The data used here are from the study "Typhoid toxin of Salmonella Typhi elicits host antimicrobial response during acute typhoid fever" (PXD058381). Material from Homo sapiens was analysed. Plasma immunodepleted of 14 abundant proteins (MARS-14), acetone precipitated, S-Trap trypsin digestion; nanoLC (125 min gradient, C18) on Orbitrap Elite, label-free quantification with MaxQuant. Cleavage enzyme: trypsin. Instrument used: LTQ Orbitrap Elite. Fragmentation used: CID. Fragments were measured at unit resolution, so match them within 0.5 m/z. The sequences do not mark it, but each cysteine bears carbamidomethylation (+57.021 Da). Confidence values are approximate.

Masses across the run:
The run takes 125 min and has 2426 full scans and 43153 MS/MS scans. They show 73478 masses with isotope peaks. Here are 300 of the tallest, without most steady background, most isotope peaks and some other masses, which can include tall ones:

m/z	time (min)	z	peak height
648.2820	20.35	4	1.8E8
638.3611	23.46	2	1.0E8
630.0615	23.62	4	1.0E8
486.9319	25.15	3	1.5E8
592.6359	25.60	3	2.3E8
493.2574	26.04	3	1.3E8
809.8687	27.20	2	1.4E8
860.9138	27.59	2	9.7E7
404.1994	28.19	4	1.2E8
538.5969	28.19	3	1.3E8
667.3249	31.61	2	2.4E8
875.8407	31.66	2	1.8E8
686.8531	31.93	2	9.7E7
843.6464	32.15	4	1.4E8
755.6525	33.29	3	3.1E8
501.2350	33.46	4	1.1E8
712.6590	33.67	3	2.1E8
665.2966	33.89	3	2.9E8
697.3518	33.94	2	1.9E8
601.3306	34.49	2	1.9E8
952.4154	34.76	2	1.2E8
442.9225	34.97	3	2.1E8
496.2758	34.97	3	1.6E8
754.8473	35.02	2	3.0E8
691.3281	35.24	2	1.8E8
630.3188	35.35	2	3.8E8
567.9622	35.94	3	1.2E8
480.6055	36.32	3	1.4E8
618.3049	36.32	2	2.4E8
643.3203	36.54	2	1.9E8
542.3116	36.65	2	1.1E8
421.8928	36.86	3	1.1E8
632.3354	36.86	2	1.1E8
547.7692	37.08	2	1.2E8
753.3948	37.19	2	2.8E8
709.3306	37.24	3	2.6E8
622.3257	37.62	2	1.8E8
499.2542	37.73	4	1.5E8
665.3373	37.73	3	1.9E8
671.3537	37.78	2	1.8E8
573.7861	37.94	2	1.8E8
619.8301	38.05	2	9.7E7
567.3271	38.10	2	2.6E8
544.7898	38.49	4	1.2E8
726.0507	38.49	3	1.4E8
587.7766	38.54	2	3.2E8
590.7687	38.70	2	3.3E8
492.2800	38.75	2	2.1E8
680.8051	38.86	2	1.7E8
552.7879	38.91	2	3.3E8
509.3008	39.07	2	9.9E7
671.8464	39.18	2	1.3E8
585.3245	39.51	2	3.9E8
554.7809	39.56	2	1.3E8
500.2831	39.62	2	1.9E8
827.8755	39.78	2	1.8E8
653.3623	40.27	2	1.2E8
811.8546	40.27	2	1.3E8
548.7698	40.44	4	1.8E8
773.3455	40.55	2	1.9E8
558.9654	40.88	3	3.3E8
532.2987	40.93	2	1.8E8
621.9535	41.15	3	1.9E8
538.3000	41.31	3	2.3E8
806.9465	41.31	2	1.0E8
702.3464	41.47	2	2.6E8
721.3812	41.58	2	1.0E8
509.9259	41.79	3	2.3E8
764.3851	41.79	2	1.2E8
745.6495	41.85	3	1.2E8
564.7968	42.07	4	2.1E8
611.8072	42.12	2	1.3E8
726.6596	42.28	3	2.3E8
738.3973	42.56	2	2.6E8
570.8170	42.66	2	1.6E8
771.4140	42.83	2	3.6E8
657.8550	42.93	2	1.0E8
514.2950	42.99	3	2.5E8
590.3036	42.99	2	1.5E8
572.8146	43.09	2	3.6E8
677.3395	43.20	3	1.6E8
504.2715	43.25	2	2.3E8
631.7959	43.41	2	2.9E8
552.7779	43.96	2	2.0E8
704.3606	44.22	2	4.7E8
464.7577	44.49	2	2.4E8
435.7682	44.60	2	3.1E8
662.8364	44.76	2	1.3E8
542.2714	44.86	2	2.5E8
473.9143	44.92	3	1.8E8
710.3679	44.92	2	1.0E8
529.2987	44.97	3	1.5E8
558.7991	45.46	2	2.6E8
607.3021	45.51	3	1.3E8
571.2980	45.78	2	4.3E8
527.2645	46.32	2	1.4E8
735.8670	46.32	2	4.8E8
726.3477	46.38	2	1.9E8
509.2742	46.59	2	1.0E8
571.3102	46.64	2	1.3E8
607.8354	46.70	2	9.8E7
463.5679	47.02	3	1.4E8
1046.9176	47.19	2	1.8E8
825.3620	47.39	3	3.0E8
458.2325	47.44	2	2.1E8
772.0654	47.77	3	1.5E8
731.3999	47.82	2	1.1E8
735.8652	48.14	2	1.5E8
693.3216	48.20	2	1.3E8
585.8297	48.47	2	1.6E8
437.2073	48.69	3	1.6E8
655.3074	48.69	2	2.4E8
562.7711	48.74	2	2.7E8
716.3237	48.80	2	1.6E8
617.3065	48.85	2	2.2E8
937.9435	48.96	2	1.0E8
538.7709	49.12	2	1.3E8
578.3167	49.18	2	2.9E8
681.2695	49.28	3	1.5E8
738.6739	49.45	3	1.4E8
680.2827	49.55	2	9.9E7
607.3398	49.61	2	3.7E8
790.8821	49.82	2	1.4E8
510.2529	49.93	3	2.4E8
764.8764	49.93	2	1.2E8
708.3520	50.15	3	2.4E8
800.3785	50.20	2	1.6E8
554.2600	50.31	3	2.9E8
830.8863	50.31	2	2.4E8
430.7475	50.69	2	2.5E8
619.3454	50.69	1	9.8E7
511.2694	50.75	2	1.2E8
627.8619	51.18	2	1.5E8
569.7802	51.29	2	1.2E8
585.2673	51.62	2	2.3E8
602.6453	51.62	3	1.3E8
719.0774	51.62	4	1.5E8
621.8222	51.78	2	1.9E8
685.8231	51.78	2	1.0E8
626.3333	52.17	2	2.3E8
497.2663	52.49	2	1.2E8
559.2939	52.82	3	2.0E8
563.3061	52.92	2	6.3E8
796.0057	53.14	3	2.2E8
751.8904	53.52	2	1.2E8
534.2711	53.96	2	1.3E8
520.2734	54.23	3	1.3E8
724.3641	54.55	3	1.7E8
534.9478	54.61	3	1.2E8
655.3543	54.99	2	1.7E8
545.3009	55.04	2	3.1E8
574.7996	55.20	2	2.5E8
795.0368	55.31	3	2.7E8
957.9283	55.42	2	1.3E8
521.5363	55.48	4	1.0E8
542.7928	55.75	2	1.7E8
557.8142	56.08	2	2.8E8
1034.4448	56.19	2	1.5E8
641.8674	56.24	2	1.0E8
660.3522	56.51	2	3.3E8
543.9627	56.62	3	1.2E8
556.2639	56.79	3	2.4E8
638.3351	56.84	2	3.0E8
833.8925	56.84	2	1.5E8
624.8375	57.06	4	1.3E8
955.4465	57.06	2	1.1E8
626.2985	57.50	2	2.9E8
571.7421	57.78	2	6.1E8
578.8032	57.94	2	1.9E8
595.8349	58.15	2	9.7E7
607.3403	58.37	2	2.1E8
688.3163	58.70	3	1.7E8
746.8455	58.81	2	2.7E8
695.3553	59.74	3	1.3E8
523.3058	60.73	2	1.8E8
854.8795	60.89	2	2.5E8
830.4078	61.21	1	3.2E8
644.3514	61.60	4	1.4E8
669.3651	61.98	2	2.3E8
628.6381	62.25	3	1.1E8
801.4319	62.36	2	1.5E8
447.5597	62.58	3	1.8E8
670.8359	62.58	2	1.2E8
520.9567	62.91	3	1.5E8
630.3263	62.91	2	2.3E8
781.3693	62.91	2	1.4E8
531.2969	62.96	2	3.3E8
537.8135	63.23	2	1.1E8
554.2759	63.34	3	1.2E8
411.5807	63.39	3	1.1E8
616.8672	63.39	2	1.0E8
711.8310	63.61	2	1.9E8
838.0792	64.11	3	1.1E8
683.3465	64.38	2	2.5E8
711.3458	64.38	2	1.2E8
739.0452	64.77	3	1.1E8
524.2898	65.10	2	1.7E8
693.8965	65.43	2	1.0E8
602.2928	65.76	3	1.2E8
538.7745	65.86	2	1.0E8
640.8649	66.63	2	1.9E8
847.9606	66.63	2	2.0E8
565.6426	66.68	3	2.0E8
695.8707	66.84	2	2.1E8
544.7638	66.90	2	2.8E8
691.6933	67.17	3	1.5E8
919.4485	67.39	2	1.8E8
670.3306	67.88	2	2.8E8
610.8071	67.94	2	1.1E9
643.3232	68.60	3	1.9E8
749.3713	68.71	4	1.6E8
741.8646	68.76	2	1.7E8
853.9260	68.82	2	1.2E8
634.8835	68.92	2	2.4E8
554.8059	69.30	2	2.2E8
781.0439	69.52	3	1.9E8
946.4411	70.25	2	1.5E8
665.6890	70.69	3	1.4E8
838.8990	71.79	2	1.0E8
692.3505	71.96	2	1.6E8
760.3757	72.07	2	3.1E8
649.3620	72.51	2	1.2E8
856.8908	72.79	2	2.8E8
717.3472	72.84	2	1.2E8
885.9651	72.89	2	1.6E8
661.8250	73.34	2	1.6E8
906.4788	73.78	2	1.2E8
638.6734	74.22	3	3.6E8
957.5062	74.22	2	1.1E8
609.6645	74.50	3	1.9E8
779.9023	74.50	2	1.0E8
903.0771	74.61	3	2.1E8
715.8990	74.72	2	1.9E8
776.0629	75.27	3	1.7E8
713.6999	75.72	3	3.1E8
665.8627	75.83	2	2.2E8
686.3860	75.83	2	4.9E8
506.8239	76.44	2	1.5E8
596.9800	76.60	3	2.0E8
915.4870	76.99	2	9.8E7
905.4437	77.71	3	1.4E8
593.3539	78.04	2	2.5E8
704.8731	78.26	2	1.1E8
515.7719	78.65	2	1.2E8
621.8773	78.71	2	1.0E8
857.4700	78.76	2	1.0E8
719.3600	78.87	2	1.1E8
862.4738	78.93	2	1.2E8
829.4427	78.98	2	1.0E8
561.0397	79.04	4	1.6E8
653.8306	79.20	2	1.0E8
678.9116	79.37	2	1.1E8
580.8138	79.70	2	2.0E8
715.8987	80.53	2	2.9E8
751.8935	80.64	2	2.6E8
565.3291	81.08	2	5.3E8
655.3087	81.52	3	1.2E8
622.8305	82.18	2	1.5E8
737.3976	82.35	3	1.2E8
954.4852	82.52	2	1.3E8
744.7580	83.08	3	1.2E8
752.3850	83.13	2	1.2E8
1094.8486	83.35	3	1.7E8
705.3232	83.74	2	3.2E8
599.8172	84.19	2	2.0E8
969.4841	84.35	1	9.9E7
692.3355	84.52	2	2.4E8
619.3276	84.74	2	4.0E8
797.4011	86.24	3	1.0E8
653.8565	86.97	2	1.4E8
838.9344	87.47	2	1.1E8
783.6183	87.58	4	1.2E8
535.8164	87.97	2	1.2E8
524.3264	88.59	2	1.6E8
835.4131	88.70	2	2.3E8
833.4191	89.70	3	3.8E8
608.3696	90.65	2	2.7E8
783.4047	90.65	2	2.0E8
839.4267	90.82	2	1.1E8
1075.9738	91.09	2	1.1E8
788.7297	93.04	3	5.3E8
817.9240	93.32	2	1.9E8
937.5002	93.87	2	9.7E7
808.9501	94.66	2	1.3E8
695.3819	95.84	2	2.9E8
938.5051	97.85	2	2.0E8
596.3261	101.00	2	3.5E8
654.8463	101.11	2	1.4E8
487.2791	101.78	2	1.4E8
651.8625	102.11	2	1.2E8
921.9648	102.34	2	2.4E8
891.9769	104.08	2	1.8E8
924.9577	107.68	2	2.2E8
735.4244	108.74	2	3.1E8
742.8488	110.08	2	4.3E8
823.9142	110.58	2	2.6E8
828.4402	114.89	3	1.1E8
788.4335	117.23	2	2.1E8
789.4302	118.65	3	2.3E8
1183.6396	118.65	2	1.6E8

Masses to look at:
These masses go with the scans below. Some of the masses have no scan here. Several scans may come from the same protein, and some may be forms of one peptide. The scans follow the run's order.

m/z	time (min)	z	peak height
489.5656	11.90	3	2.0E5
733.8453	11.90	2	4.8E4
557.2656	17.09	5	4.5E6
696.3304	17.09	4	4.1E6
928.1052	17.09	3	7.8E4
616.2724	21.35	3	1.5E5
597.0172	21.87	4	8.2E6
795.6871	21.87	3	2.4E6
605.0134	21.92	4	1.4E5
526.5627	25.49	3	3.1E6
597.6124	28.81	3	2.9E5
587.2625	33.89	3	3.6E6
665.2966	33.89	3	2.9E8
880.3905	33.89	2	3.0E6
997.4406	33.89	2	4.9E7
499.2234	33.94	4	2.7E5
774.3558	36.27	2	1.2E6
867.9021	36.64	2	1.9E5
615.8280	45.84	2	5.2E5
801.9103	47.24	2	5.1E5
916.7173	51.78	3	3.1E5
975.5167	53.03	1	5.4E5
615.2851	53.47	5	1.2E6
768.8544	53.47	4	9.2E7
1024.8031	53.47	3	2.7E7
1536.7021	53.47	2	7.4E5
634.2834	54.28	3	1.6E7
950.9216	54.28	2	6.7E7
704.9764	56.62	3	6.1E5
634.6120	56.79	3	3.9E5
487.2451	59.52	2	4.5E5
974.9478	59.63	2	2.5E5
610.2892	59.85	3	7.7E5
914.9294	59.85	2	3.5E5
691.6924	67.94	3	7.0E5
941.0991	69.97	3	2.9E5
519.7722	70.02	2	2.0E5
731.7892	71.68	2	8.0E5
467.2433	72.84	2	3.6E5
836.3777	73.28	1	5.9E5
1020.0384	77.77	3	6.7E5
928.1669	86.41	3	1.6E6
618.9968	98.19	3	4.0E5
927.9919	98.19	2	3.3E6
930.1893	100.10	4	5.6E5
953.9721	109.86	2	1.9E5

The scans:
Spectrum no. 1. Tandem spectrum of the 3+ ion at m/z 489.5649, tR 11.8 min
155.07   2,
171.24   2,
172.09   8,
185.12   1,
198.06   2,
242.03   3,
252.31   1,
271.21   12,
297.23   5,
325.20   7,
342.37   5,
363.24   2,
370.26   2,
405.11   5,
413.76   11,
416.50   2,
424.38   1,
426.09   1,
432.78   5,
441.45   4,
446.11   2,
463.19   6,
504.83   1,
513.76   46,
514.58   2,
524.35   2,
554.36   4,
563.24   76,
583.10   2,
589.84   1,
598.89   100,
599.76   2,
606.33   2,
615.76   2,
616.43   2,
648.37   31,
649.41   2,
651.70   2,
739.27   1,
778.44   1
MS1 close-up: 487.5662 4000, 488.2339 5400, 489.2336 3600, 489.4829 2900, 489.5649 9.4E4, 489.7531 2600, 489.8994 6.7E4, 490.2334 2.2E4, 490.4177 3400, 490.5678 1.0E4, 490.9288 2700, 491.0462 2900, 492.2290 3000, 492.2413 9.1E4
Fragment annotation:
y7(2+)	413.76
y8(2+) +V	463.19
y9(2+) +T	513.76
y10(2+) +V	563.24
y11(2+) +A	598.89
y12(2+) +V	648.37
y12(3+)	432.78
b2 +GN	172.09
b3 +V	271.21
b4 +A	342.37
b5 +V	441.45
y10-H2O(2+)	554.36
b4-NH3	325.20
b6-H2O	524.35
Call: GNVAVTVSGHTCQH
How sure: confident
Protein: Plasminogen (PLG, P00747)

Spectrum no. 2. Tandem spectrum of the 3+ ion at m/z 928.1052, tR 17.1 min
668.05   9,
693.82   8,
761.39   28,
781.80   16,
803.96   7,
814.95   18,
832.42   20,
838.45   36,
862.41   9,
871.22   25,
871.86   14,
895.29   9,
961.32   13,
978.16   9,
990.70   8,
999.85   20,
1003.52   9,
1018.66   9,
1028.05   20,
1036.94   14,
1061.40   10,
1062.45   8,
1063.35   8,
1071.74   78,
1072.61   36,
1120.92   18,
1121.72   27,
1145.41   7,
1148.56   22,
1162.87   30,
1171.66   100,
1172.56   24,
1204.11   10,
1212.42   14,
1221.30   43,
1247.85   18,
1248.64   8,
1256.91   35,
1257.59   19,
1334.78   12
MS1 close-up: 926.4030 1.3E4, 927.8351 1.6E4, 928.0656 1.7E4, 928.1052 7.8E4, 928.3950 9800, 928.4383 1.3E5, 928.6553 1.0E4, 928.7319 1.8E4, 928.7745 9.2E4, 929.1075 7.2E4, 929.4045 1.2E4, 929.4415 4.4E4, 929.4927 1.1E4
Relative to scan 1, this peptide measures about 1315.62 Da heavier. Moved by the same mass, divided by the ion's charge: that scan's y7(2+) to 1071.74 (y18(2+) here), y8(2+) to 1120.92 (y19(2+) here), y9(2+) to 1171.66 (y20(2+) here), y10(2+) to 1221.30 (y21(2+) here), y11(2+) to 1256.91 (y22(2+) here).
Fragment annotation:
y6	761.39
y7 +T	862.41
y9 +AQ	1061.40
y10 +S	1148.56
y11 +W	1334.78
y11(2+)	668.05
y16(2+)	999.85
y17(2+) +G	1028.05
y18(2+) +S	1071.74
y19(2+) +V	1120.92
y20(2+) +T	1171.66
y21(2+) +V	1221.30
y22(2+) +A	1256.91
y22(3+)	838.45
b18(2+)	961.32
b23(2+) or y22-H2O(2+)	1247.85
Call: GNVAVTVSGHTCQHWSAQTPHTHNR
How sure: confident
Protein: Plasminogen (PLG, P00747)

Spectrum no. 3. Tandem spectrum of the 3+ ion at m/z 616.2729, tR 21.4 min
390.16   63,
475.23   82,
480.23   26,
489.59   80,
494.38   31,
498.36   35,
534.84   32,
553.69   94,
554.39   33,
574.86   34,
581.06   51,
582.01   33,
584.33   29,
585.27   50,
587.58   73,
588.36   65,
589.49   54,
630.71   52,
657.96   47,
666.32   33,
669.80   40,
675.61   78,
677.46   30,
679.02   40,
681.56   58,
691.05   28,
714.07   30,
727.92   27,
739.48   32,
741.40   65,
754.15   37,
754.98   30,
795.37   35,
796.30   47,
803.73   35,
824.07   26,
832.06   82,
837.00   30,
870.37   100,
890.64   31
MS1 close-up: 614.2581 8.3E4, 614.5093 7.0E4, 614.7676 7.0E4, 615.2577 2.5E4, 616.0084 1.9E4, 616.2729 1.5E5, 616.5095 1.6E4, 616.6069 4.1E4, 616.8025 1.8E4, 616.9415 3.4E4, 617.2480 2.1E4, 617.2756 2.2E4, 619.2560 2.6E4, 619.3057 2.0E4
Fragment annotation:
y3 +YCR	498.36
y5 +EN	741.40
y6 +E	870.37
y9(2+) +EGL	585.27
y11(2+) +PS	677.46
y13(2+) +TH	796.30
y14(2+) +A	832.06
b5	494.38
b10(2+)	489.59
b11(2+) +E	553.69
b13(2+) +EN	675.61
b15(2+) +YC	837.00
y3-H2O or b10-H2O(2+)	480.23
Call: SPATHPSEGLEENYCR
How sure: confident
Protein: Plasminogen (PLG, P00747)

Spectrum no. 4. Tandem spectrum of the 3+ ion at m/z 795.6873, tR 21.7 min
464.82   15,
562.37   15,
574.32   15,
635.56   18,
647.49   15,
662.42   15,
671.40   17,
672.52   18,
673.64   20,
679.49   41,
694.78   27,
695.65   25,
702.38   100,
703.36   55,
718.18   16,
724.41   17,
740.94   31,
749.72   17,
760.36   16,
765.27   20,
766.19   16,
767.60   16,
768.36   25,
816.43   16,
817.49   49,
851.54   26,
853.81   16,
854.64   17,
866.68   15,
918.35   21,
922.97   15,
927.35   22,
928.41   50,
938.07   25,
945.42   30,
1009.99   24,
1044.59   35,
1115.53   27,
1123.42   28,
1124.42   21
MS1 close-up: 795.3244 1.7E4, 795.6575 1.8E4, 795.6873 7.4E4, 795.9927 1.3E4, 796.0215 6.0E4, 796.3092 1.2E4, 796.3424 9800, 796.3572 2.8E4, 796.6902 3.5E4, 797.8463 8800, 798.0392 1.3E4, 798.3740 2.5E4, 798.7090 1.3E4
Fragment annotation:
y6	702.38
y7 +D	817.49
y8 +Q	945.42
y9 +V	1044.59
y10 +A	1115.53
y14(2+)	724.41
y15(2+) +S	768.36
y17(2+) +GD	853.81
b12	1123.42
b12(2+)	562.37
b14(2+) +FA	671.40
y8-NH3	928.41
y16-H2O(2+)	816.43
b7-H2O	718.18
b14-H2O(2+)	662.42
y6 iso1	703.36
b12 iso1	1124.42
Call: GMDSCKGDSGGAFAVQDPNDKTK
How sure: confident
Protein: Complement C1s subcomponent (C1S, P09871)

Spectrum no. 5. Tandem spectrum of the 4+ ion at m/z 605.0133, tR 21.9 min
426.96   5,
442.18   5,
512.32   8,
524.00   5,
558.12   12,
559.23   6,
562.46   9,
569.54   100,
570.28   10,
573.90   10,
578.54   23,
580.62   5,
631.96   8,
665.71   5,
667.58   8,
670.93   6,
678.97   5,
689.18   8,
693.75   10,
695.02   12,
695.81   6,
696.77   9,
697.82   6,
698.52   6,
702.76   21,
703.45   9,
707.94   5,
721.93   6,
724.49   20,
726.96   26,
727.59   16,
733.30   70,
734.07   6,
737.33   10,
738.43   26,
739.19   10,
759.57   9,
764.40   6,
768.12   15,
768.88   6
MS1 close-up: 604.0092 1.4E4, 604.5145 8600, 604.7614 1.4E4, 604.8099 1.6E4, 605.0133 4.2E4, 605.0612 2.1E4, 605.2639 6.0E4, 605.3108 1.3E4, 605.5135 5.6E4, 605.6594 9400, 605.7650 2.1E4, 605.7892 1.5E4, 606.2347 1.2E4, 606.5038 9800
Fragment annotation:
y11(2+)	631.96
y12(2+) +A	667.58
y14(2+) +GG	724.49
y21(3+)	733.30
b12(2+)	578.54
b12-H2O(2+) or y17(3+)	569.54
y15(2+) or b7	768.12
Call: GM(+31.99)DSCKGDSGGAFAVQDPNDKTK
How sure: leaning
Protein: Complement C1s subcomponent (C1S, P09871), if the peptide is right

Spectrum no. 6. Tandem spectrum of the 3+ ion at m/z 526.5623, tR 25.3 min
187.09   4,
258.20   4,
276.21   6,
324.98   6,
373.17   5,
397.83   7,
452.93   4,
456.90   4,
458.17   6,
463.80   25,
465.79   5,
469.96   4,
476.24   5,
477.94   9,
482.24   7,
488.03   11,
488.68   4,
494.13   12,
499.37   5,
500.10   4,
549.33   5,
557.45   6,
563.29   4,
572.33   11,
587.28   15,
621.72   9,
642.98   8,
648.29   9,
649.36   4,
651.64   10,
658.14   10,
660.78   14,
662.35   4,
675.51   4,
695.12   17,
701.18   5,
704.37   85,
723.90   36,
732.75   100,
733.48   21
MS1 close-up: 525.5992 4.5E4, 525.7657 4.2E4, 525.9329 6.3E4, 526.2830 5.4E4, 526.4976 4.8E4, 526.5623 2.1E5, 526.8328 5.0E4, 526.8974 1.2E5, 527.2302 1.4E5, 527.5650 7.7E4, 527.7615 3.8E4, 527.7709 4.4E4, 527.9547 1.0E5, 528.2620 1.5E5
Fragment annotation: no ion series assigned
Call: no peptide assigned

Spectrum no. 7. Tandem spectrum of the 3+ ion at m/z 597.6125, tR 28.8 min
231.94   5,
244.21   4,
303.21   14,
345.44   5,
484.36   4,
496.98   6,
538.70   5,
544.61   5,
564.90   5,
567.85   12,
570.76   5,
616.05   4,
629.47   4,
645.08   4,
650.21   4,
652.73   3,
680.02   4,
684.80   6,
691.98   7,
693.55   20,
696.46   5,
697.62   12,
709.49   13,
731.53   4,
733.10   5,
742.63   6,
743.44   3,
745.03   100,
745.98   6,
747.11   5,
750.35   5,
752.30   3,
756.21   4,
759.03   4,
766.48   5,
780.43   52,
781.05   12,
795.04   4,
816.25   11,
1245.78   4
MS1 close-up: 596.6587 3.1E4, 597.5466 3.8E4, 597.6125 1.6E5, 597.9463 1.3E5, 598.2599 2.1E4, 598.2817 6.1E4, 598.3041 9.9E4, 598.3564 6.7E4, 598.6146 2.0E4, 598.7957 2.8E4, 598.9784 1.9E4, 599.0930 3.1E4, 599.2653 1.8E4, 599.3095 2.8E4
Fragment annotation:
y2 +PK	244.21
y6	697.62
y12(2+)	696.46
y13(2+) +P	745.03
y14(2+) +A	780.43
y15(2+) +A	816.25
b3 +CAA	303.21
Call: CAAPSFDCGKPQVEPK
How sure: confident
Protein: Plasminogen (PLG, P00747)

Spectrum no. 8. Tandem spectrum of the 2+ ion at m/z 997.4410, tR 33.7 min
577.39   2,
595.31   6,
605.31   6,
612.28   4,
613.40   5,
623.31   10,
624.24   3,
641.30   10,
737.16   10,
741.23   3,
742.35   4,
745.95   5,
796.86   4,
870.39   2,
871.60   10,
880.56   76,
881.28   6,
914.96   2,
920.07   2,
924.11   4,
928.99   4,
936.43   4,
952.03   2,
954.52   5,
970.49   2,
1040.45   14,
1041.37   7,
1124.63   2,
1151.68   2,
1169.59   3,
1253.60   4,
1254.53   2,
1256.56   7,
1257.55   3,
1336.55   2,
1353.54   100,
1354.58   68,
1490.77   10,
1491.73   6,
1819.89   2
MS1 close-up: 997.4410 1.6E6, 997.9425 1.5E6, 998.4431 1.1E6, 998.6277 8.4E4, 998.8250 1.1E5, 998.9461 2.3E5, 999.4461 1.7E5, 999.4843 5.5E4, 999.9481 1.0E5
Compared with scan 3, the neutral mass is about 147.07 Da heavier. Shared peaks include scan 3's y5 and y6. Moved by the same mass: scan 3's b5 to 641.30 (b6 here).
Fragment annotation:
y4	612.28
y5 +E	741.23
y6 +E	870.39
y8 +GL	1040.45
y9 +E	1169.59
y10 +S	1256.56
y11 +P	1353.54
y12 +H	1490.77
y12(2+)	745.95
y15(2+) +PAT	880.56
y16(2+) +S	924.11
b6	641.30
b9 +PSE	954.52
b11 +GL	1124.63
b12 +E	1253.60
b16	1819.89
y4-NH3	595.31
y11-NH3	1336.55
y12-H2O(2+)	737.16
y15-H2O(2+)	871.60
y16-H2O(2+)	914.96
b6-H2O	623.31
b9-H2O	936.43
a6	613.40
b6-H2O iso1	624.24
y8 iso1	1041.37
b12 iso1	1254.53
y10 iso1	1257.55
y11 iso1	1354.58
y12 iso1	1491.73
Call: FSPATHPSEGLEENYCR
How sure: confident
Protein: Plasminogen (PLG, P00747)

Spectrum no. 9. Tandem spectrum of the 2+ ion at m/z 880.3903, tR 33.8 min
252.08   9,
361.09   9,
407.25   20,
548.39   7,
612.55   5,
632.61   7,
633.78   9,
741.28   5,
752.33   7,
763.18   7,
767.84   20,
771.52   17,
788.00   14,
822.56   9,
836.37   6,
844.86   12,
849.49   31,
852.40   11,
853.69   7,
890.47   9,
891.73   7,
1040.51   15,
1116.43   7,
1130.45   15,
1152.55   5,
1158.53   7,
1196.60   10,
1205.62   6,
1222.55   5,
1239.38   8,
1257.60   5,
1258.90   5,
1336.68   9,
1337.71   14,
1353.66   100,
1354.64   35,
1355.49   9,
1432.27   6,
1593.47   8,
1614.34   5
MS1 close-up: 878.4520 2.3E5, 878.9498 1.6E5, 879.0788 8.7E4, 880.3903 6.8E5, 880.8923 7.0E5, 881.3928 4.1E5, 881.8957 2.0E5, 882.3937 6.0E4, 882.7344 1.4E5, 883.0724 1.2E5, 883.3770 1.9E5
Compared with scan 8, the neutral mass is about 234.10 Da lighter. The two peak together, so the shorter may have broken off the longer in the ion source. Recurring here: that scan's y5, y8 and y11. Moved by the same mass: scan 8's b6 to 407.25 (b4 here), b11 to 890.47 (b9 here).
Fragment annotation:
y5	741.28
y8 +GLE	1040.51
y11 +PSE	1353.66
b4	407.25
b7(2+) +PSE	361.09
b9 +GL	890.47
y6-H2O	852.40
y9-NH3	1152.55
y11-NH3	1336.68
b3-H2O	252.08
b11-H2O	1130.45
y11 iso1	1354.64
Call: PATHPSEGLEENYCR
How sure: fairly confident
Protein: Plasminogen (PLG, P00747)

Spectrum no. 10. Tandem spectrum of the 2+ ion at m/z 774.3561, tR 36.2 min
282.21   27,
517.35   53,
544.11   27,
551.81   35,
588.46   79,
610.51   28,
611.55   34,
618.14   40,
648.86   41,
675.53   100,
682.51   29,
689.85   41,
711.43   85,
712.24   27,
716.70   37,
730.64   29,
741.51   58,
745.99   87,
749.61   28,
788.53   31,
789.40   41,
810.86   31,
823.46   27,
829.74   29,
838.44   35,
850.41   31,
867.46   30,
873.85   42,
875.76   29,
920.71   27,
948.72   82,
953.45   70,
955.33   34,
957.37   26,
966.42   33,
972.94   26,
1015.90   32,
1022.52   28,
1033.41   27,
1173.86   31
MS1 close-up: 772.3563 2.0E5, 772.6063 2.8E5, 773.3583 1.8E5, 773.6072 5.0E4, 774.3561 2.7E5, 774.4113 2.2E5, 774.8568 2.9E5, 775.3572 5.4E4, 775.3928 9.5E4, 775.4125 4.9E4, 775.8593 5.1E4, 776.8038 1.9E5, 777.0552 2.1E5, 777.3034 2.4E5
Fragment annotation:
y4	517.35
y6 +GT	675.53
y7 +I	788.53
y8 +C	948.72
Call: YANNHCIGTDLNR
How sure: leaning
Protein: Carboxypeptidase B2 (CPB2, Q96IY4), if the peptide is right

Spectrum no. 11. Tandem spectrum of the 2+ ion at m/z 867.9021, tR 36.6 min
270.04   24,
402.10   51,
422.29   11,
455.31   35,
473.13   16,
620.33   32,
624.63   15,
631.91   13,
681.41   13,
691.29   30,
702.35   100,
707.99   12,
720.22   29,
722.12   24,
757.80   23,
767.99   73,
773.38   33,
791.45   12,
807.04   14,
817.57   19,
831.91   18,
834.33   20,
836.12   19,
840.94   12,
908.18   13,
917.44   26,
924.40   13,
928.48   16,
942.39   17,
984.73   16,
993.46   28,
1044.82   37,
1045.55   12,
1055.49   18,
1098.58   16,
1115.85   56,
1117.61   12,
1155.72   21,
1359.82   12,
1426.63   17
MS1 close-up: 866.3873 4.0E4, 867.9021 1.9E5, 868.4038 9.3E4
Relative to scan 4, this peptide measures about 650.25 Da lighter. Shared peaks include scan 4's y6, y7, y9, y10 and y15(2+). Moved by the same mass: scan 4's b12 to 473.13 (b6 here).
Fragment annotation:
y6	702.35
y7 +D	817.57
y9 +VQ	1044.82
y10 +A	1115.85
y11(2+) +F	631.91
y15(2+)	767.99
b5	402.10
b6 +A	473.13
b7 +F	620.33
b8 +A	691.29
b14	1359.82
y8-NH3	928.48
y10-NH3	1098.58
b3-H2O	270.04
b6-H2O	455.31
Call: (+27.99)-GDSGGAFAVQDPNDKTK
How sure: fairly confident
Protein: Complement C1s subcomponent (C1S, P09871)

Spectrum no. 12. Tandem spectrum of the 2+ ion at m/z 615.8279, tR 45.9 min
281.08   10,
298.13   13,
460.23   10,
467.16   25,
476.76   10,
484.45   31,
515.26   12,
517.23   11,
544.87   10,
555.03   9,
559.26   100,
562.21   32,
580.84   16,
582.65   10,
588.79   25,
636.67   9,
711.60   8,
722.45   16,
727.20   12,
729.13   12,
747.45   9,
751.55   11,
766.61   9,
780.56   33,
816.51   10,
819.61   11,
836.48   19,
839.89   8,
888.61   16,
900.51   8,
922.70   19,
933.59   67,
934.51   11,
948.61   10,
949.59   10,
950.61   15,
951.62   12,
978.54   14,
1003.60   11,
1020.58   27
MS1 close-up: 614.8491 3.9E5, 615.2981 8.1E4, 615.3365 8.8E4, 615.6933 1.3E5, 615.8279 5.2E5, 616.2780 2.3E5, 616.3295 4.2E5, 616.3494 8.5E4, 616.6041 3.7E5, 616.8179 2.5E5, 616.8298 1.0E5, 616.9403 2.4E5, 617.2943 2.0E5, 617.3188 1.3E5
Fragment annotation:
y4	460.23
y6 +YV	722.45
y7 +N	836.48
y8 +P	933.59
y9 +S	1020.58
b3 +LPS	298.13
y5 or y10(2+)	559.26
y8 iso1	934.51
Call: LPSPNYVVADR
How sure: confident
Protein: Plasminogen (PLG, P00747)

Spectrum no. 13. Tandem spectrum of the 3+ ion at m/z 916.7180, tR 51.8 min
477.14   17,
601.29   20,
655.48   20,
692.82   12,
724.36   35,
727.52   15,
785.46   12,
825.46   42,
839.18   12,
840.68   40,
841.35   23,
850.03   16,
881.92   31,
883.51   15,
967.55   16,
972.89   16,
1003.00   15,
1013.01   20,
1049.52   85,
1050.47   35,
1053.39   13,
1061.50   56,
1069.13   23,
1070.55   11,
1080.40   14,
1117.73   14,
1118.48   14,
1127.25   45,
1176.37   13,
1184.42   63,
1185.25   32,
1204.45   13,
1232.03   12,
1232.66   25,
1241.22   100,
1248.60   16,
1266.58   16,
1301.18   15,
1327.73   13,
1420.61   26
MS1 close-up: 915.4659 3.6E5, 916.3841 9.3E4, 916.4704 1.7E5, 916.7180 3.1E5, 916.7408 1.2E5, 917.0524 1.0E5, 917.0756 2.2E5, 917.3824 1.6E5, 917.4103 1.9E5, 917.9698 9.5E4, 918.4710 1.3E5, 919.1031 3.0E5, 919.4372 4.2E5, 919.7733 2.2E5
Fragment annotation:
y6	724.36
y7 +D	839.18
y9 +PL	1049.52
y14(2+)	825.46
y15(2+) +L	881.92
y18(2+) +CQA	1061.50
y19(2+) +M	1127.25
y20(2+) +D	1184.42
y21(2+) +L	1241.22
b14(2+)	850.03
y11-NH3	1248.60
y12-H2O(2+)	692.82
y21-H2O(2+)	1232.03
b8-H2O	967.55
b9-H2O	1080.40
a9	1070.55
b4-H2O or y8(2+)	477.14
y9 iso1	1050.47
Call: EHLDMCQALSCHTDPLDQSSCSR as its M+1 isotope
How sure: confident
Protein: A disintegrin and metalloproteinase with thrombospondin motifs 13 (ADAMTS13, Q76LX8)

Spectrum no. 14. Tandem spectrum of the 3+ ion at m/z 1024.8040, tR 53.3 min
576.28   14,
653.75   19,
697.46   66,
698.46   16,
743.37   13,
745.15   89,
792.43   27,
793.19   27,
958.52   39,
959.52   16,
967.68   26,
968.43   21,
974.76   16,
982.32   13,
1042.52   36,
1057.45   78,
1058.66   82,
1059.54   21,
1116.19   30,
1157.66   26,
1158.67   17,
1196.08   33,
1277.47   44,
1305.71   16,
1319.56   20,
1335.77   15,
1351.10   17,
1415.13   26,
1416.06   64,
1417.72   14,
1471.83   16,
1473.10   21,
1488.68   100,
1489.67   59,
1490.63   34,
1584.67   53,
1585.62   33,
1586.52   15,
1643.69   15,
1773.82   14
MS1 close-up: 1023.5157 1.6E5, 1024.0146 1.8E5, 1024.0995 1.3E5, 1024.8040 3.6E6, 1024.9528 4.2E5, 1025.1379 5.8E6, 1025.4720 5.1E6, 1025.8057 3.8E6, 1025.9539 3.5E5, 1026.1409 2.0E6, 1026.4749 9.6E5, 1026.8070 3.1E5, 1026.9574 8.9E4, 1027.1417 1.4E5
Against scan 7, this peptide measures about 1281.57 Da heavier. The peaks in common include that scan's y6 and y13(2+). Shifted by that mass: that scan's b3 to 1584.67 (b13 here).
Fragment annotation:
y6	697.46
y9 +CGK	1042.52
y10 +D	1157.66
y13 +PSF	1488.68
y13(2+)	745.15
y22(2+)	1277.47
y24(2+) +YD	1416.06
y25(2+) +L	1473.10
y25(3+)	982.32
b8	1057.45
b13	1584.67
b16(2+) +PSF	958.52
b24(2+)	1415.13
y16-NH3	1773.82
y6 iso1	698.46
y10 iso1	1158.67
y13 iso1	1489.67
b13 iso1	1585.62
Call: KLYDYCDVPQCAAPSFDCGKPQVEPK
How sure: fairly confident
Protein: Plasminogen (PLG, P00747)

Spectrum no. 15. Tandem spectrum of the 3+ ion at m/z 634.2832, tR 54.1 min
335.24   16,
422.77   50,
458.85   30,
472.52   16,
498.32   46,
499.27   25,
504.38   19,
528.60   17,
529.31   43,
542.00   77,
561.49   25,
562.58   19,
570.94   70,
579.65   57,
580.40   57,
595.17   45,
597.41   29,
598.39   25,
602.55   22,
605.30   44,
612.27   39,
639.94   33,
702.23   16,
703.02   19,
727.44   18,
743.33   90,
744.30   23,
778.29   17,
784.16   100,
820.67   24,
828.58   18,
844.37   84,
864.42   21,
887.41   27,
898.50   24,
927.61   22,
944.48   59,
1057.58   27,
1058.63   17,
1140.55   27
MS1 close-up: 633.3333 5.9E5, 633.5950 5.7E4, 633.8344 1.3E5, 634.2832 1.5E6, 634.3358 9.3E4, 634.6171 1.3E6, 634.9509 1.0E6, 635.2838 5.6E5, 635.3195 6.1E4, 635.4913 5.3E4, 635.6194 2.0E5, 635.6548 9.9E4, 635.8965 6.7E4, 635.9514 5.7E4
Fragment annotation:
y2 +CR	335.24
y3 +Y	498.32
y4 +N	612.27
y5 +M	743.33
y6 +T	844.37
y6(2+)	422.77
b5	605.30
b8 +PNA	887.41
b9 +G	944.48
b10 +L	1057.58
b10(2+)	529.31
b11(2+) +T	579.65
b14(2+) +MNY	784.16
b11-H2O	1140.55
b11-H2O(2+)	570.94
b6 or b13(2+)	702.23
y5 iso1	744.30
b10 iso1	1058.63
Call: TPENYPNAGLTMNYCR
How sure: confident
Protein: Plasminogen (PLG, P00747)

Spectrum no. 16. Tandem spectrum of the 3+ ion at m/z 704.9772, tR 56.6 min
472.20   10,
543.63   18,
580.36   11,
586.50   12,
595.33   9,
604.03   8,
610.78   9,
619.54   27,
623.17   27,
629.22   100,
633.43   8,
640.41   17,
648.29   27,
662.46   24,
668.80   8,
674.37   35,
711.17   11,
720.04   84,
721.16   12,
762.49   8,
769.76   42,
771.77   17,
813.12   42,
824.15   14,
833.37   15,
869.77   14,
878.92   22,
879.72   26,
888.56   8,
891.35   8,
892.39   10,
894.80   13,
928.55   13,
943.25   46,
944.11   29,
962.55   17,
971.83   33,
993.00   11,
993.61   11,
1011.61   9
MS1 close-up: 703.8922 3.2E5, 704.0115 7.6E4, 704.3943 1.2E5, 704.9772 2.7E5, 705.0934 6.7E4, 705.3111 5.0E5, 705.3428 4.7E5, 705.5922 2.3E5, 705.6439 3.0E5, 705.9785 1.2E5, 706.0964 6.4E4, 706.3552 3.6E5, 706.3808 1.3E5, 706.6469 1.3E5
Fragment annotation:
y12(2+)	720.04
y13(2+) +V	769.76
y14(2+) +S	813.12
y15(2+) +Y	894.80
y16(2+) +P	943.25
y16(3+)	629.22
y17(2+) +G	971.83
y17(3+)	648.29
b5-NH3	472.20
y7 or b9	892.39
Call: GNGPYSVGCTDLMFDHTNK
How sure: fairly confident
Protein: Platelet-activating factor acetylhydrolase (PLA2G7, Q13093)

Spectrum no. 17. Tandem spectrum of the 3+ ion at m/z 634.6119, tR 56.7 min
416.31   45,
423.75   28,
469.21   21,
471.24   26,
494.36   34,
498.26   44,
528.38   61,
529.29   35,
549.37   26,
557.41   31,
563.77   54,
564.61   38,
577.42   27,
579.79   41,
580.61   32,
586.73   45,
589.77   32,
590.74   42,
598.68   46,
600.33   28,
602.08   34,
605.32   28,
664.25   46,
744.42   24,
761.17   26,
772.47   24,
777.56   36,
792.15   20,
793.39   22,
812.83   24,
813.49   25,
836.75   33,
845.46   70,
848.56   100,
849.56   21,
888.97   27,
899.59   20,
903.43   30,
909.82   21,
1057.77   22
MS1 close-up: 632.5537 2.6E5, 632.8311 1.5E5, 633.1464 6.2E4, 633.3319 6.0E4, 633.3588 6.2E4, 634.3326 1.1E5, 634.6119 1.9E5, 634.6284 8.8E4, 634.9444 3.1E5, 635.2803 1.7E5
Compared with scan 15, the neutral mass is about 0.99 Da heavier. Recurring here: that scan's b5, b11(2+) and y3.
Fragment annotation:
y3 +YCR	498.26
y5 +MN(+0.98)	744.42
y6 +T	845.46
b5	605.32
b11(2+)	579.79
Call: TPENYPNAGLTMN(+0.98)YCR
How sure: leaning
Protein: Plasminogen (PLG, P00747), if the peptide is right

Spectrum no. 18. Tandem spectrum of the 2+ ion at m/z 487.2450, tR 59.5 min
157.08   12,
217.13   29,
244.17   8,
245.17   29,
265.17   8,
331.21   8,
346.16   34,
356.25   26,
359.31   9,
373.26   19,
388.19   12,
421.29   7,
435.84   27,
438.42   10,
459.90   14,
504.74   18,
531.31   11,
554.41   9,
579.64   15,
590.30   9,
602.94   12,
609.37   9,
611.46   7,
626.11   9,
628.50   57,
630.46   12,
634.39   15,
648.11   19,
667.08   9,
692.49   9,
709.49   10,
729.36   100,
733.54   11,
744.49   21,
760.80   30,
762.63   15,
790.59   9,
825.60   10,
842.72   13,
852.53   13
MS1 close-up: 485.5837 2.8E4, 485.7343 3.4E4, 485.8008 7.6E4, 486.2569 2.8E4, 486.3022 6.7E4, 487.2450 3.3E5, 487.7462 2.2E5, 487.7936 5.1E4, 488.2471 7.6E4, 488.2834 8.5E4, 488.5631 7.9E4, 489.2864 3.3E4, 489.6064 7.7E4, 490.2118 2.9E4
Fragment annotation:
y2 +VF	265.17
y4 +EH	531.31
y5 +P	628.50
y6 +T	729.36
b2 +ML	245.17
b3 +T	346.16
b6 +PEH	709.49
a2	217.13
Call: MLTPEHVF
How sure: confident
Protein: Complement C1s subcomponent (C1S, P09871)

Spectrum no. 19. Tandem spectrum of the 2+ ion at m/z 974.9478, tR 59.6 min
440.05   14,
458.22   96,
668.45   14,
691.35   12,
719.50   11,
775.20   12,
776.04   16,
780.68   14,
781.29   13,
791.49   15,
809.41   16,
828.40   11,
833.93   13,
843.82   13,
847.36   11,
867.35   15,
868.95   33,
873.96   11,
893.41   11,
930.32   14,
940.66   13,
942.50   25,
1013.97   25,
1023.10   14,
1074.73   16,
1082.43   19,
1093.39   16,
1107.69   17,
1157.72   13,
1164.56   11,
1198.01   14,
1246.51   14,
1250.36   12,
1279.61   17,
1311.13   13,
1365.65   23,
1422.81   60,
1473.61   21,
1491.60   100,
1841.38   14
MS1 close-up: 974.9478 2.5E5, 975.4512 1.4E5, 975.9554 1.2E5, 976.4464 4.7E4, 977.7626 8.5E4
Fragment annotation:
y4	458.22
y9	1082.43
y11 +PW	1365.65
y12 +G	1422.81
y13(2+) +K	776.04
y15(2+) +AD	868.95
b8	867.35
b13	1491.60
b13-H2O	1473.61
Call: PDADKGPWCFTTDPSVR
How sure: fairly confident
Protein: Plasminogen (PLG, P00747)

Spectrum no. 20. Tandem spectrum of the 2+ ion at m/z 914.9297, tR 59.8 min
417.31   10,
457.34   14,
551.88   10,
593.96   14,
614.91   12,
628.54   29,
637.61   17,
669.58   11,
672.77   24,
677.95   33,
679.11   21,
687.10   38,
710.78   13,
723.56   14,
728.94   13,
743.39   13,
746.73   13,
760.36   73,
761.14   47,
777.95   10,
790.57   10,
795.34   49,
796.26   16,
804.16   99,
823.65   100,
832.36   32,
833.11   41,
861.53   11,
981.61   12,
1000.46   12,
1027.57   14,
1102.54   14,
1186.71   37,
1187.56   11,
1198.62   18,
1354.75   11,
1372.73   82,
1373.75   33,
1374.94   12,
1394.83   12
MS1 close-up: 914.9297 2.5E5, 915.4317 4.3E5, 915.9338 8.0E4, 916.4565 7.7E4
Fragment annotation:
y4	457.34
y11	1102.54
b9	1000.46
b11 +AD	1186.71
b11(2+)	593.96
b12(2+) +S	637.61
b13 +V	1372.73
b13(2+)	687.10
b14(2+) +F	760.36
b15(2+) +S	804.16
y10-H2O	1027.57
b13-H2O	1354.75
b11 iso1	1187.56
b13 iso1	1373.75
Call: KGHIYQGSEADSVFSGF
How sure: confident
Protein: Complement C1q subcomponent subunit A (C1QA, P02745)

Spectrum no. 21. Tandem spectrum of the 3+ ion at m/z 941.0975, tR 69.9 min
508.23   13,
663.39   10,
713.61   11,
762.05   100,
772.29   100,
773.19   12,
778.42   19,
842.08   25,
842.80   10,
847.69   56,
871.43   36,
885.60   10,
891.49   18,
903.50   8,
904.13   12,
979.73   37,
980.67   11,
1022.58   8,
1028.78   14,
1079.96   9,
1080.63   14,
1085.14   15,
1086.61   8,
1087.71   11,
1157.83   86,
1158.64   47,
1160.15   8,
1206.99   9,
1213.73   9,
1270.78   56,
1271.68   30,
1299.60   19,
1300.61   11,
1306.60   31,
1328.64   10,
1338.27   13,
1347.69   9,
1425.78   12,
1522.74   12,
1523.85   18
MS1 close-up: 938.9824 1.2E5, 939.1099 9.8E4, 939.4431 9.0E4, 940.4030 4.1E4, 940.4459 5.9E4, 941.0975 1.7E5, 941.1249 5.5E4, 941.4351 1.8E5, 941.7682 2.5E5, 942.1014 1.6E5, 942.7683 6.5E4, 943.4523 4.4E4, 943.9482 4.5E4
Fragment annotation:
y7	663.39
y8 +D	778.42
y9 +L	891.49
y12 +WGH	1271.68
y13 +G	1328.64
y14 +P	1425.78
y14(2+)	713.61
y15 +P	1522.74
y15(2+)	762.05
y16(2+) +C	842.08
y17(2+) +S	885.60
y19(2+) +GM	979.73
y22(2+) +PCV	1157.83
y22(3+)	772.29
y24(2+) +PE	1270.78
y24(3+)	847.69
y25(3+) +A	871.43
b5	508.23
b12	1299.60
b19(2+)	1022.58
b20(2+) +D	1079.96
b26(2+)	1338.27
b9-H2O or y26(3+)	903.50
b12 iso1	1300.61
Call: LPAPEPCVGMSCPPGWGHLDATSAGEK
How sure: confident
Protein: A disintegrin and metalloproteinase with thrombospondin motifs 13 (ADAMTS13, Q76LX8)

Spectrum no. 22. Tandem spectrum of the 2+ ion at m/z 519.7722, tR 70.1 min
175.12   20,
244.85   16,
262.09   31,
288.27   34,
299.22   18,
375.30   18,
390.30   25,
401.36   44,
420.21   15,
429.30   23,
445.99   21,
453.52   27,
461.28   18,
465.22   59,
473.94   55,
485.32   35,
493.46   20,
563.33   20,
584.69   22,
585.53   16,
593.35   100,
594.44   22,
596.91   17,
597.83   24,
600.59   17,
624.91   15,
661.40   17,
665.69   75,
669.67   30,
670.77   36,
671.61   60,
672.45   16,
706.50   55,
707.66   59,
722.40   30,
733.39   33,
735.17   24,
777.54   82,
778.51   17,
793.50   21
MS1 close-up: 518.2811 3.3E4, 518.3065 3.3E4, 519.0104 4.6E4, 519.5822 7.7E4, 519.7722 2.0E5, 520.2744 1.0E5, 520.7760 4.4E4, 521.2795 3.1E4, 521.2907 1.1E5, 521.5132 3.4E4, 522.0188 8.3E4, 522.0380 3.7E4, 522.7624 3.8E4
Fragment annotation:
y1 +R	175.12
y2 +S	262.09
y5 +FLA	593.35
y6 +N	707.66
b6	706.50
b7 +A	777.54
b4-NH3 or y4-NH3	429.30
y5 iso1	594.44
Call: M(+15.99)LANFLASR
How sure: confident
Protein: Olfactory receptor 5AS1 (OR5AS1, Q8N127)

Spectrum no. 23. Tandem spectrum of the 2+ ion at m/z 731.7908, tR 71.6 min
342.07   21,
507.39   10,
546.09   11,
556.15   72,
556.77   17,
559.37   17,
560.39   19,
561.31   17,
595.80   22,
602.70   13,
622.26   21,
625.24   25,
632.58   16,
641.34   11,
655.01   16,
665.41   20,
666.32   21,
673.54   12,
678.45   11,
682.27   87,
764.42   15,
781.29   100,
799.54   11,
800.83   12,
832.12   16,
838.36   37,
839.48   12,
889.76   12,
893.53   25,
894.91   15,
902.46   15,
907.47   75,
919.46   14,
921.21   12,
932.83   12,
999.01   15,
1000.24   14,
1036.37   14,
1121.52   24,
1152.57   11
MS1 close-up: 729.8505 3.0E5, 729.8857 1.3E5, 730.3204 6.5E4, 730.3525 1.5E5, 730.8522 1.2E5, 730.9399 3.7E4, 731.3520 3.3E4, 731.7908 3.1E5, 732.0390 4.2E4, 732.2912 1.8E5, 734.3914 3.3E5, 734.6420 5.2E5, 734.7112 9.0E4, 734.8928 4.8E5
Fragment annotation:
y2 +CY	342.07
y4 +PW	625.24
y5 +G	682.27
y7 +PQ	907.47
b5	556.15
b7 +PQ	781.29
b8 +G	838.36
b10 +PW	1121.52
b8 iso1	839.48
Call: NPDNDPQGPWCY
How sure: leaning
Protein: Plasminogen (PLG, P00747), if the peptide is right

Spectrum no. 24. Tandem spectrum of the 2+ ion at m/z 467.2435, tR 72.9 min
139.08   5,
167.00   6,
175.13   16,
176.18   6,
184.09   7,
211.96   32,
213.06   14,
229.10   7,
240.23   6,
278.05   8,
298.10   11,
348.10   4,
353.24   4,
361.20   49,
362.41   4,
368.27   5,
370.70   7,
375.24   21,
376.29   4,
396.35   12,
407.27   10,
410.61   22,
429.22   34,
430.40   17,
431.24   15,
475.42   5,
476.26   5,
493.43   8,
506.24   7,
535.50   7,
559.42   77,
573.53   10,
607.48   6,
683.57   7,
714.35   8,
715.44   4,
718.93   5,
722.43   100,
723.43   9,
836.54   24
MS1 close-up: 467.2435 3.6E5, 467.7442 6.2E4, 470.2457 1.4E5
Fragment annotation:
y1 +R	175.13
y3 +AD	361.20
y5 +VV	559.42
y6 +Y	722.43
y7 +N	836.54
b2 +PN	211.96
b3 +Y	375.24
a2	184.09
b3 iso1	376.29
y6 iso1	723.43
Call: PNYVVADR
How sure: confident
Protein: Plasminogen (PLG, P00747)

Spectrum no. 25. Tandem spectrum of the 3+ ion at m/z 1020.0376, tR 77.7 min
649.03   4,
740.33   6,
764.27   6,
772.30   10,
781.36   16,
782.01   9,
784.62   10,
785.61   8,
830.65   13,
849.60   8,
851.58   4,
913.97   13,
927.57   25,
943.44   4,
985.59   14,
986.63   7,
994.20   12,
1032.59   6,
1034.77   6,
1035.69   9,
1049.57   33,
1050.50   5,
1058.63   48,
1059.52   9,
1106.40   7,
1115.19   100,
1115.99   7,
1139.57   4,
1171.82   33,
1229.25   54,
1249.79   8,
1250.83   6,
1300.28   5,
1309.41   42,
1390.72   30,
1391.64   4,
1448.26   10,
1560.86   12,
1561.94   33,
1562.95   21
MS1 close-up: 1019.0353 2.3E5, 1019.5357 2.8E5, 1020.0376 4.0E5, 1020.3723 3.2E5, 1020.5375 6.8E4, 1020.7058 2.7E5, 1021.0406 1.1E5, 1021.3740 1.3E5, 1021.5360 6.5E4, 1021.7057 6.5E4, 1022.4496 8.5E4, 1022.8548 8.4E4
Fragment annotation: no ion series assigned
Call: none found

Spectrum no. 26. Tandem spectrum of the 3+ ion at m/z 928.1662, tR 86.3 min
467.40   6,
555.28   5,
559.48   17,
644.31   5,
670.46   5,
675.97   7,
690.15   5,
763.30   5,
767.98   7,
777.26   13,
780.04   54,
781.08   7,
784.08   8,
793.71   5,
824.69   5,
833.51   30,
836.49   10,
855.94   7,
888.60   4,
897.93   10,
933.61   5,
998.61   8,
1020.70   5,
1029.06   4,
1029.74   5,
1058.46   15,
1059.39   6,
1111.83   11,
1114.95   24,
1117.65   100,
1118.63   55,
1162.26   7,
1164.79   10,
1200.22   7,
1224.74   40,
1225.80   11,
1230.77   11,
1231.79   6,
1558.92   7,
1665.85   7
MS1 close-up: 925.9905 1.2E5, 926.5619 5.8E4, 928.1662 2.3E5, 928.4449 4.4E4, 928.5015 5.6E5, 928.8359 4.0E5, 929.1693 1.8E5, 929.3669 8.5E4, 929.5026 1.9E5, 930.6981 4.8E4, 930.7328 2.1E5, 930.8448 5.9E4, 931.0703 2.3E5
Against scan 12, the neutral mass is about 1551.84 Da heavier. Recurring here: that scan's y7, y8 and y9.
Fragment annotation:
y5	559.48
y7 +NY	836.49
y8 +P	933.61
y8(2+)	467.40
y9 +S	1020.70
y10 +P	1117.65
y11 +L	1230.77
y14 +PAC	1558.92
y14(2+)	780.04
y19(2+)	1058.46
y20(2+) +I	1114.95
b6	555.28
b11	1111.83
b12 +I	1224.74
b15(2+) +PAC	777.26
b16 +L	1665.85
b16(2+)	833.51
b22(2+)	1162.26
y18-H2O(2+)	998.61
b15-H2O(2+)	767.98
b16-H2O(2+)	824.69
y10 iso1	1118.63
b12 iso1	1225.80
y11 iso1	1231.79
Call: LSSPAVITDKVIPACLPSPNYVVADR
How sure: fairly confident
Protein: Plasminogen (PLG, P00747)

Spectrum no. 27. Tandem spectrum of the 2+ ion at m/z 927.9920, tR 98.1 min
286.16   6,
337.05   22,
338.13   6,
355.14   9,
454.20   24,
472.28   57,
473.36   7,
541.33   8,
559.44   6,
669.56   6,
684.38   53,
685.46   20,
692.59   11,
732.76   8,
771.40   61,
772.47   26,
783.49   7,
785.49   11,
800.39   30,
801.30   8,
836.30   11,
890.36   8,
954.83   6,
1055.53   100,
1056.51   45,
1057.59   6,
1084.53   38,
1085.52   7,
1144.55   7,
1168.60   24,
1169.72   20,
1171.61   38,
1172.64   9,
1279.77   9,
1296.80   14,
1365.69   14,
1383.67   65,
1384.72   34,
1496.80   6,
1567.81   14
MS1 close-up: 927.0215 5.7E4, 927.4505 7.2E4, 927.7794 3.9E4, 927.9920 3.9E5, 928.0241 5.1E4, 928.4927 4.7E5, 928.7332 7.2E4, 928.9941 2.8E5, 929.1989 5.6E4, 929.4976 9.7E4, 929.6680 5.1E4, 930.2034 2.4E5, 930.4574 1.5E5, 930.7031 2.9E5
Fragment annotation:
y4	472.28
y6 +PD	684.38
y7 +S	771.40
y9 +FH	1055.53
y10 +I	1168.60
y11 +Q	1296.80
y14(2+) +SVS	785.49
y15(2+) +T	836.30
b3 +(+27.99)-GVT	286.16
b6 +SVS	559.44
b8 +QI	800.39
b10 +FH	1084.53
b11 +S	1171.61
b14 +PDL	1496.80
b15 +A	1567.81
y8-H2O	890.36
b4-H2O	355.14
b5-H2O	454.20
b6-H2O	541.33
b8-NH3	783.49
y12(2+) or b13(2+)	692.59
y12-H2O or b13-H2O	1365.69
y12 or b13	1383.67
y4 iso1	473.36
y6 iso1	685.46
y7 iso1	772.47
b8 iso1	801.30
y9 iso1	1056.51
b10 iso1	1085.52
y10 iso1	1169.72
b11 iso1	1172.64
Call: (+27.99)-GVTSVSQIFHSPDLAIR
How sure: fairly confident
Protein: Plasma protease C1 inhibitor (SERPING1, P05155)

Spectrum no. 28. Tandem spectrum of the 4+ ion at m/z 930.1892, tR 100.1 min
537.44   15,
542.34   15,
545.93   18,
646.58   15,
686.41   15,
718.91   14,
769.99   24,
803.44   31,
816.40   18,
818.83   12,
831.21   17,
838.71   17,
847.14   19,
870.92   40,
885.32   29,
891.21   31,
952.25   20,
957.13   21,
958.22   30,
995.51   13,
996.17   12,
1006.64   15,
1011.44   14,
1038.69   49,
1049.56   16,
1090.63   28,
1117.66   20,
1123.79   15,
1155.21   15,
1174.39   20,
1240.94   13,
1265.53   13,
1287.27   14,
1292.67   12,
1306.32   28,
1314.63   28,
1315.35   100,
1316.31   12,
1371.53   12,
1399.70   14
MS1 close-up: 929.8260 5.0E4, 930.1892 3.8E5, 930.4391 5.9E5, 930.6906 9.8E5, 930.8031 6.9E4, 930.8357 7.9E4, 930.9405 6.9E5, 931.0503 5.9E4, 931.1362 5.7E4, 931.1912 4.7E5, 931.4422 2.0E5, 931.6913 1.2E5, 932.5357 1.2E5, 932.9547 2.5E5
Fragment annotation:
y12	1371.53
y12(2+)	686.41
y17(2+)	957.13
y24(2+)	1314.63
y26(2+) +VA	1399.70
b11	1090.63
b11(2+)	545.93
b17(2+)	847.14
b19(2+) +LP	952.25
b22(2+) +DVE	1123.79
b23(2+) +T	1174.39
b8-H2O	803.44
Call: KCSGTEASVVAPPPVVLLPDVETPSEEDCMFGN(+0.98)GK
How sure: tentative
Protein: Plasminogen (PLG, P00747), if the peptide is right

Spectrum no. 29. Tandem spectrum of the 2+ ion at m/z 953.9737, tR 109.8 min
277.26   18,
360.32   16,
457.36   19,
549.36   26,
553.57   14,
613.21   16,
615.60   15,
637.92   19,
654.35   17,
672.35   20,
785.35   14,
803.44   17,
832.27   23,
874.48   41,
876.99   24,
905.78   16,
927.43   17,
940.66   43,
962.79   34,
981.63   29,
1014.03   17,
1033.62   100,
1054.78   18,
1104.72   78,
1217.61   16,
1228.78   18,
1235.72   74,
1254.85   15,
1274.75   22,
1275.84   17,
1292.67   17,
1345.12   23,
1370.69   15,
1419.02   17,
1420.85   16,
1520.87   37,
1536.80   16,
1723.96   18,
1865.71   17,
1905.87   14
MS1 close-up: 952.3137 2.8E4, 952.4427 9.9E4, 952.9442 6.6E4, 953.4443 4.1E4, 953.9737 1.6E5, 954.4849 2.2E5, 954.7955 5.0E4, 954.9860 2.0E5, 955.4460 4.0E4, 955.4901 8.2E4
Fragment annotation:
y6	615.60
y9 +YLA	962.79
y10 +A	1033.62
y11 +A	1104.72
y12 +M	1235.72
y15 +N(+0.98)GL	1520.87
y17(2+) +AA	832.27
b7	672.35
b8 +M	803.44
b9 +A	874.48
b13	1292.67
b14 +Q	1420.85
b7-H2O	654.35
b8-H2O	785.35
b10-H2O	927.43
b13-H2O	1274.75
b13-H2O iso1	1275.84
Call: DEAAN(+0.98)GLMAAYLAQAGLAR
How sure: fairly confident
Protein: Collectin-11 (COLEC11, Q9BWP8)

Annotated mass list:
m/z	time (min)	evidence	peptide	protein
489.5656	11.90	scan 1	GNVAVTVSGHTCQH	PLG
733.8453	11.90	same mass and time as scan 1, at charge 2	GNVAVTVSGHTCQH	PLG
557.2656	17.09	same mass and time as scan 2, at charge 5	GNVAVTVSGHTCQHWSAQTPHTHNR	PLG
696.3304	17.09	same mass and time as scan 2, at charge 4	GNVAVTVSGHTCQHWSAQTPHTHNR	PLG
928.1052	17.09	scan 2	GNVAVTVSGHTCQHWSAQTPHTHNR	PLG
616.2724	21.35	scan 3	SPATHPSEGLEENYCR	PLG
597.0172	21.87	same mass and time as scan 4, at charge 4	GMDSCKGDSGGAFAVQDPNDKTK	C1S
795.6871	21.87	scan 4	GMDSCKGDSGGAFAVQDPNDKTK	C1S
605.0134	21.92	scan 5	GM(+31.99)DSCKGDSGGAFAVQDPNDKTK (uncertain)	C1S, if the peptide is right
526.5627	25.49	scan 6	no label	-
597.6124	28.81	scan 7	CAAPSFDCGKPQVEPK	PLG
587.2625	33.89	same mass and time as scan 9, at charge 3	PATHPSEGLEENYCR	PLG
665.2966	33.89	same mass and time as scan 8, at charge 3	FSPATHPSEGLEENYCR	PLG
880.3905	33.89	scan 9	PATHPSEGLEENYCR	PLG
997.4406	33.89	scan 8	FSPATHPSEGLEENYCR	PLG
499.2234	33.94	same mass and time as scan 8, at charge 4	FSPATHPSEGLEENYCR	PLG
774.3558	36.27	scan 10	YANNHCIGTDLNR (uncertain)	CPB2, if the peptide is right
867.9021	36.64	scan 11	(+27.99)-GDSGGAFAVQDPNDKTK	C1S
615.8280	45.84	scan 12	LPSPNYVVADR	PLG
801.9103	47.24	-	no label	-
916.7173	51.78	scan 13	EHLDMCQALSCHTDPLDQSSCSR as its M+1 isotope	ADAMTS13
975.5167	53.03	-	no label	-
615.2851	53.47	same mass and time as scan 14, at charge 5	KLYDYCDVPQCAAPSFDCGKPQVEPK	PLG
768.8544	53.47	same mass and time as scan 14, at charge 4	KLYDYCDVPQCAAPSFDCGKPQVEPK	PLG
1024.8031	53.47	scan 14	KLYDYCDVPQCAAPSFDCGKPQVEPK	PLG
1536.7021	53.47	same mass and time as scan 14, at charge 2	KLYDYCDVPQCAAPSFDCGKPQVEPK	PLG
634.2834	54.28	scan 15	TPENYPNAGLTMNYCR	PLG
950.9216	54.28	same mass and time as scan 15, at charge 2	TPENYPNAGLTMNYCR	PLG
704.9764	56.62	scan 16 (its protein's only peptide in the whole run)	GNGPYSVGCTDLMFDHTNK	PLA2G7 (rests on one peptide)
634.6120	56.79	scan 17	TPENYPNAGLTMN(+0.98)YCR (uncertain)	PLG, if the peptide is right
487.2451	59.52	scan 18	MLTPEHVF	C1S
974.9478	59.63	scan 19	PDADKGPWCFTTDPSVR	PLG
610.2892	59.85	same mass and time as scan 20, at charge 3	KGHIYQGSEADSVFSGF	C1QA
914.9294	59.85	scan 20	KGHIYQGSEADSVFSGF	C1QA
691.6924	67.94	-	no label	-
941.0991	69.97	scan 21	LPAPEPCVGMSCPPGWGHLDATSAGEK	ADAMTS13
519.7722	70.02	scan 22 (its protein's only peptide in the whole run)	M(+15.99)LANFLASR	OR5AS1 (rests on one peptide)
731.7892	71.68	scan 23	NPDNDPQGPWCY (uncertain)	PLG, if the peptide is right
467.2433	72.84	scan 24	PNYVVADR	PLG
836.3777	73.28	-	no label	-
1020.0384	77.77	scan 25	no label	-
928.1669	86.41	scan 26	LSSPAVITDKVIPACLPSPNYVVADR	PLG
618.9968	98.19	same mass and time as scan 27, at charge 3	(+27.99)-GVTSVSQIFHSPDLAIR	SERPING1
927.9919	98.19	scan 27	(+27.99)-GVTSVSQIFHSPDLAIR	SERPING1
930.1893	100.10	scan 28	KCSGTEASVVAPPPVVLLPDVETPSEEDCMFGN(+0.98)GK (only a guess)	PLG, if the peptide is right
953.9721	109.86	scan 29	DEAAN(+0.98)GLMAAYLAQAGLAR	COLEC11

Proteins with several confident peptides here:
- Scans 1, 2, 3, 7, 8, 9, 12, 14, 15, 19, 24 and 26: 12 peptides of Plasminogen (PLG, P00747). These scans cover residues 137-153, 285-309, 412-427, 429-445, 550-575 and 671-696 of its 810 residues. Scans 17, 23 and 28 may belong here too.
- Scans 4, 11 and 18: 3 peptides of Complement C1s subcomponent (C1S, P09871). These scans cover residues 502-509 and 624-646 of its 688 residues. Scan 5 may belong here too.
- Scans 13 and 21: 2 peptides of A disintegrin and metalloproteinase with thrombospondin motifs 13 (ADAMTS13, Q76LX8). These scans cover residues 327-349 and 853-879 of its 1427 residues.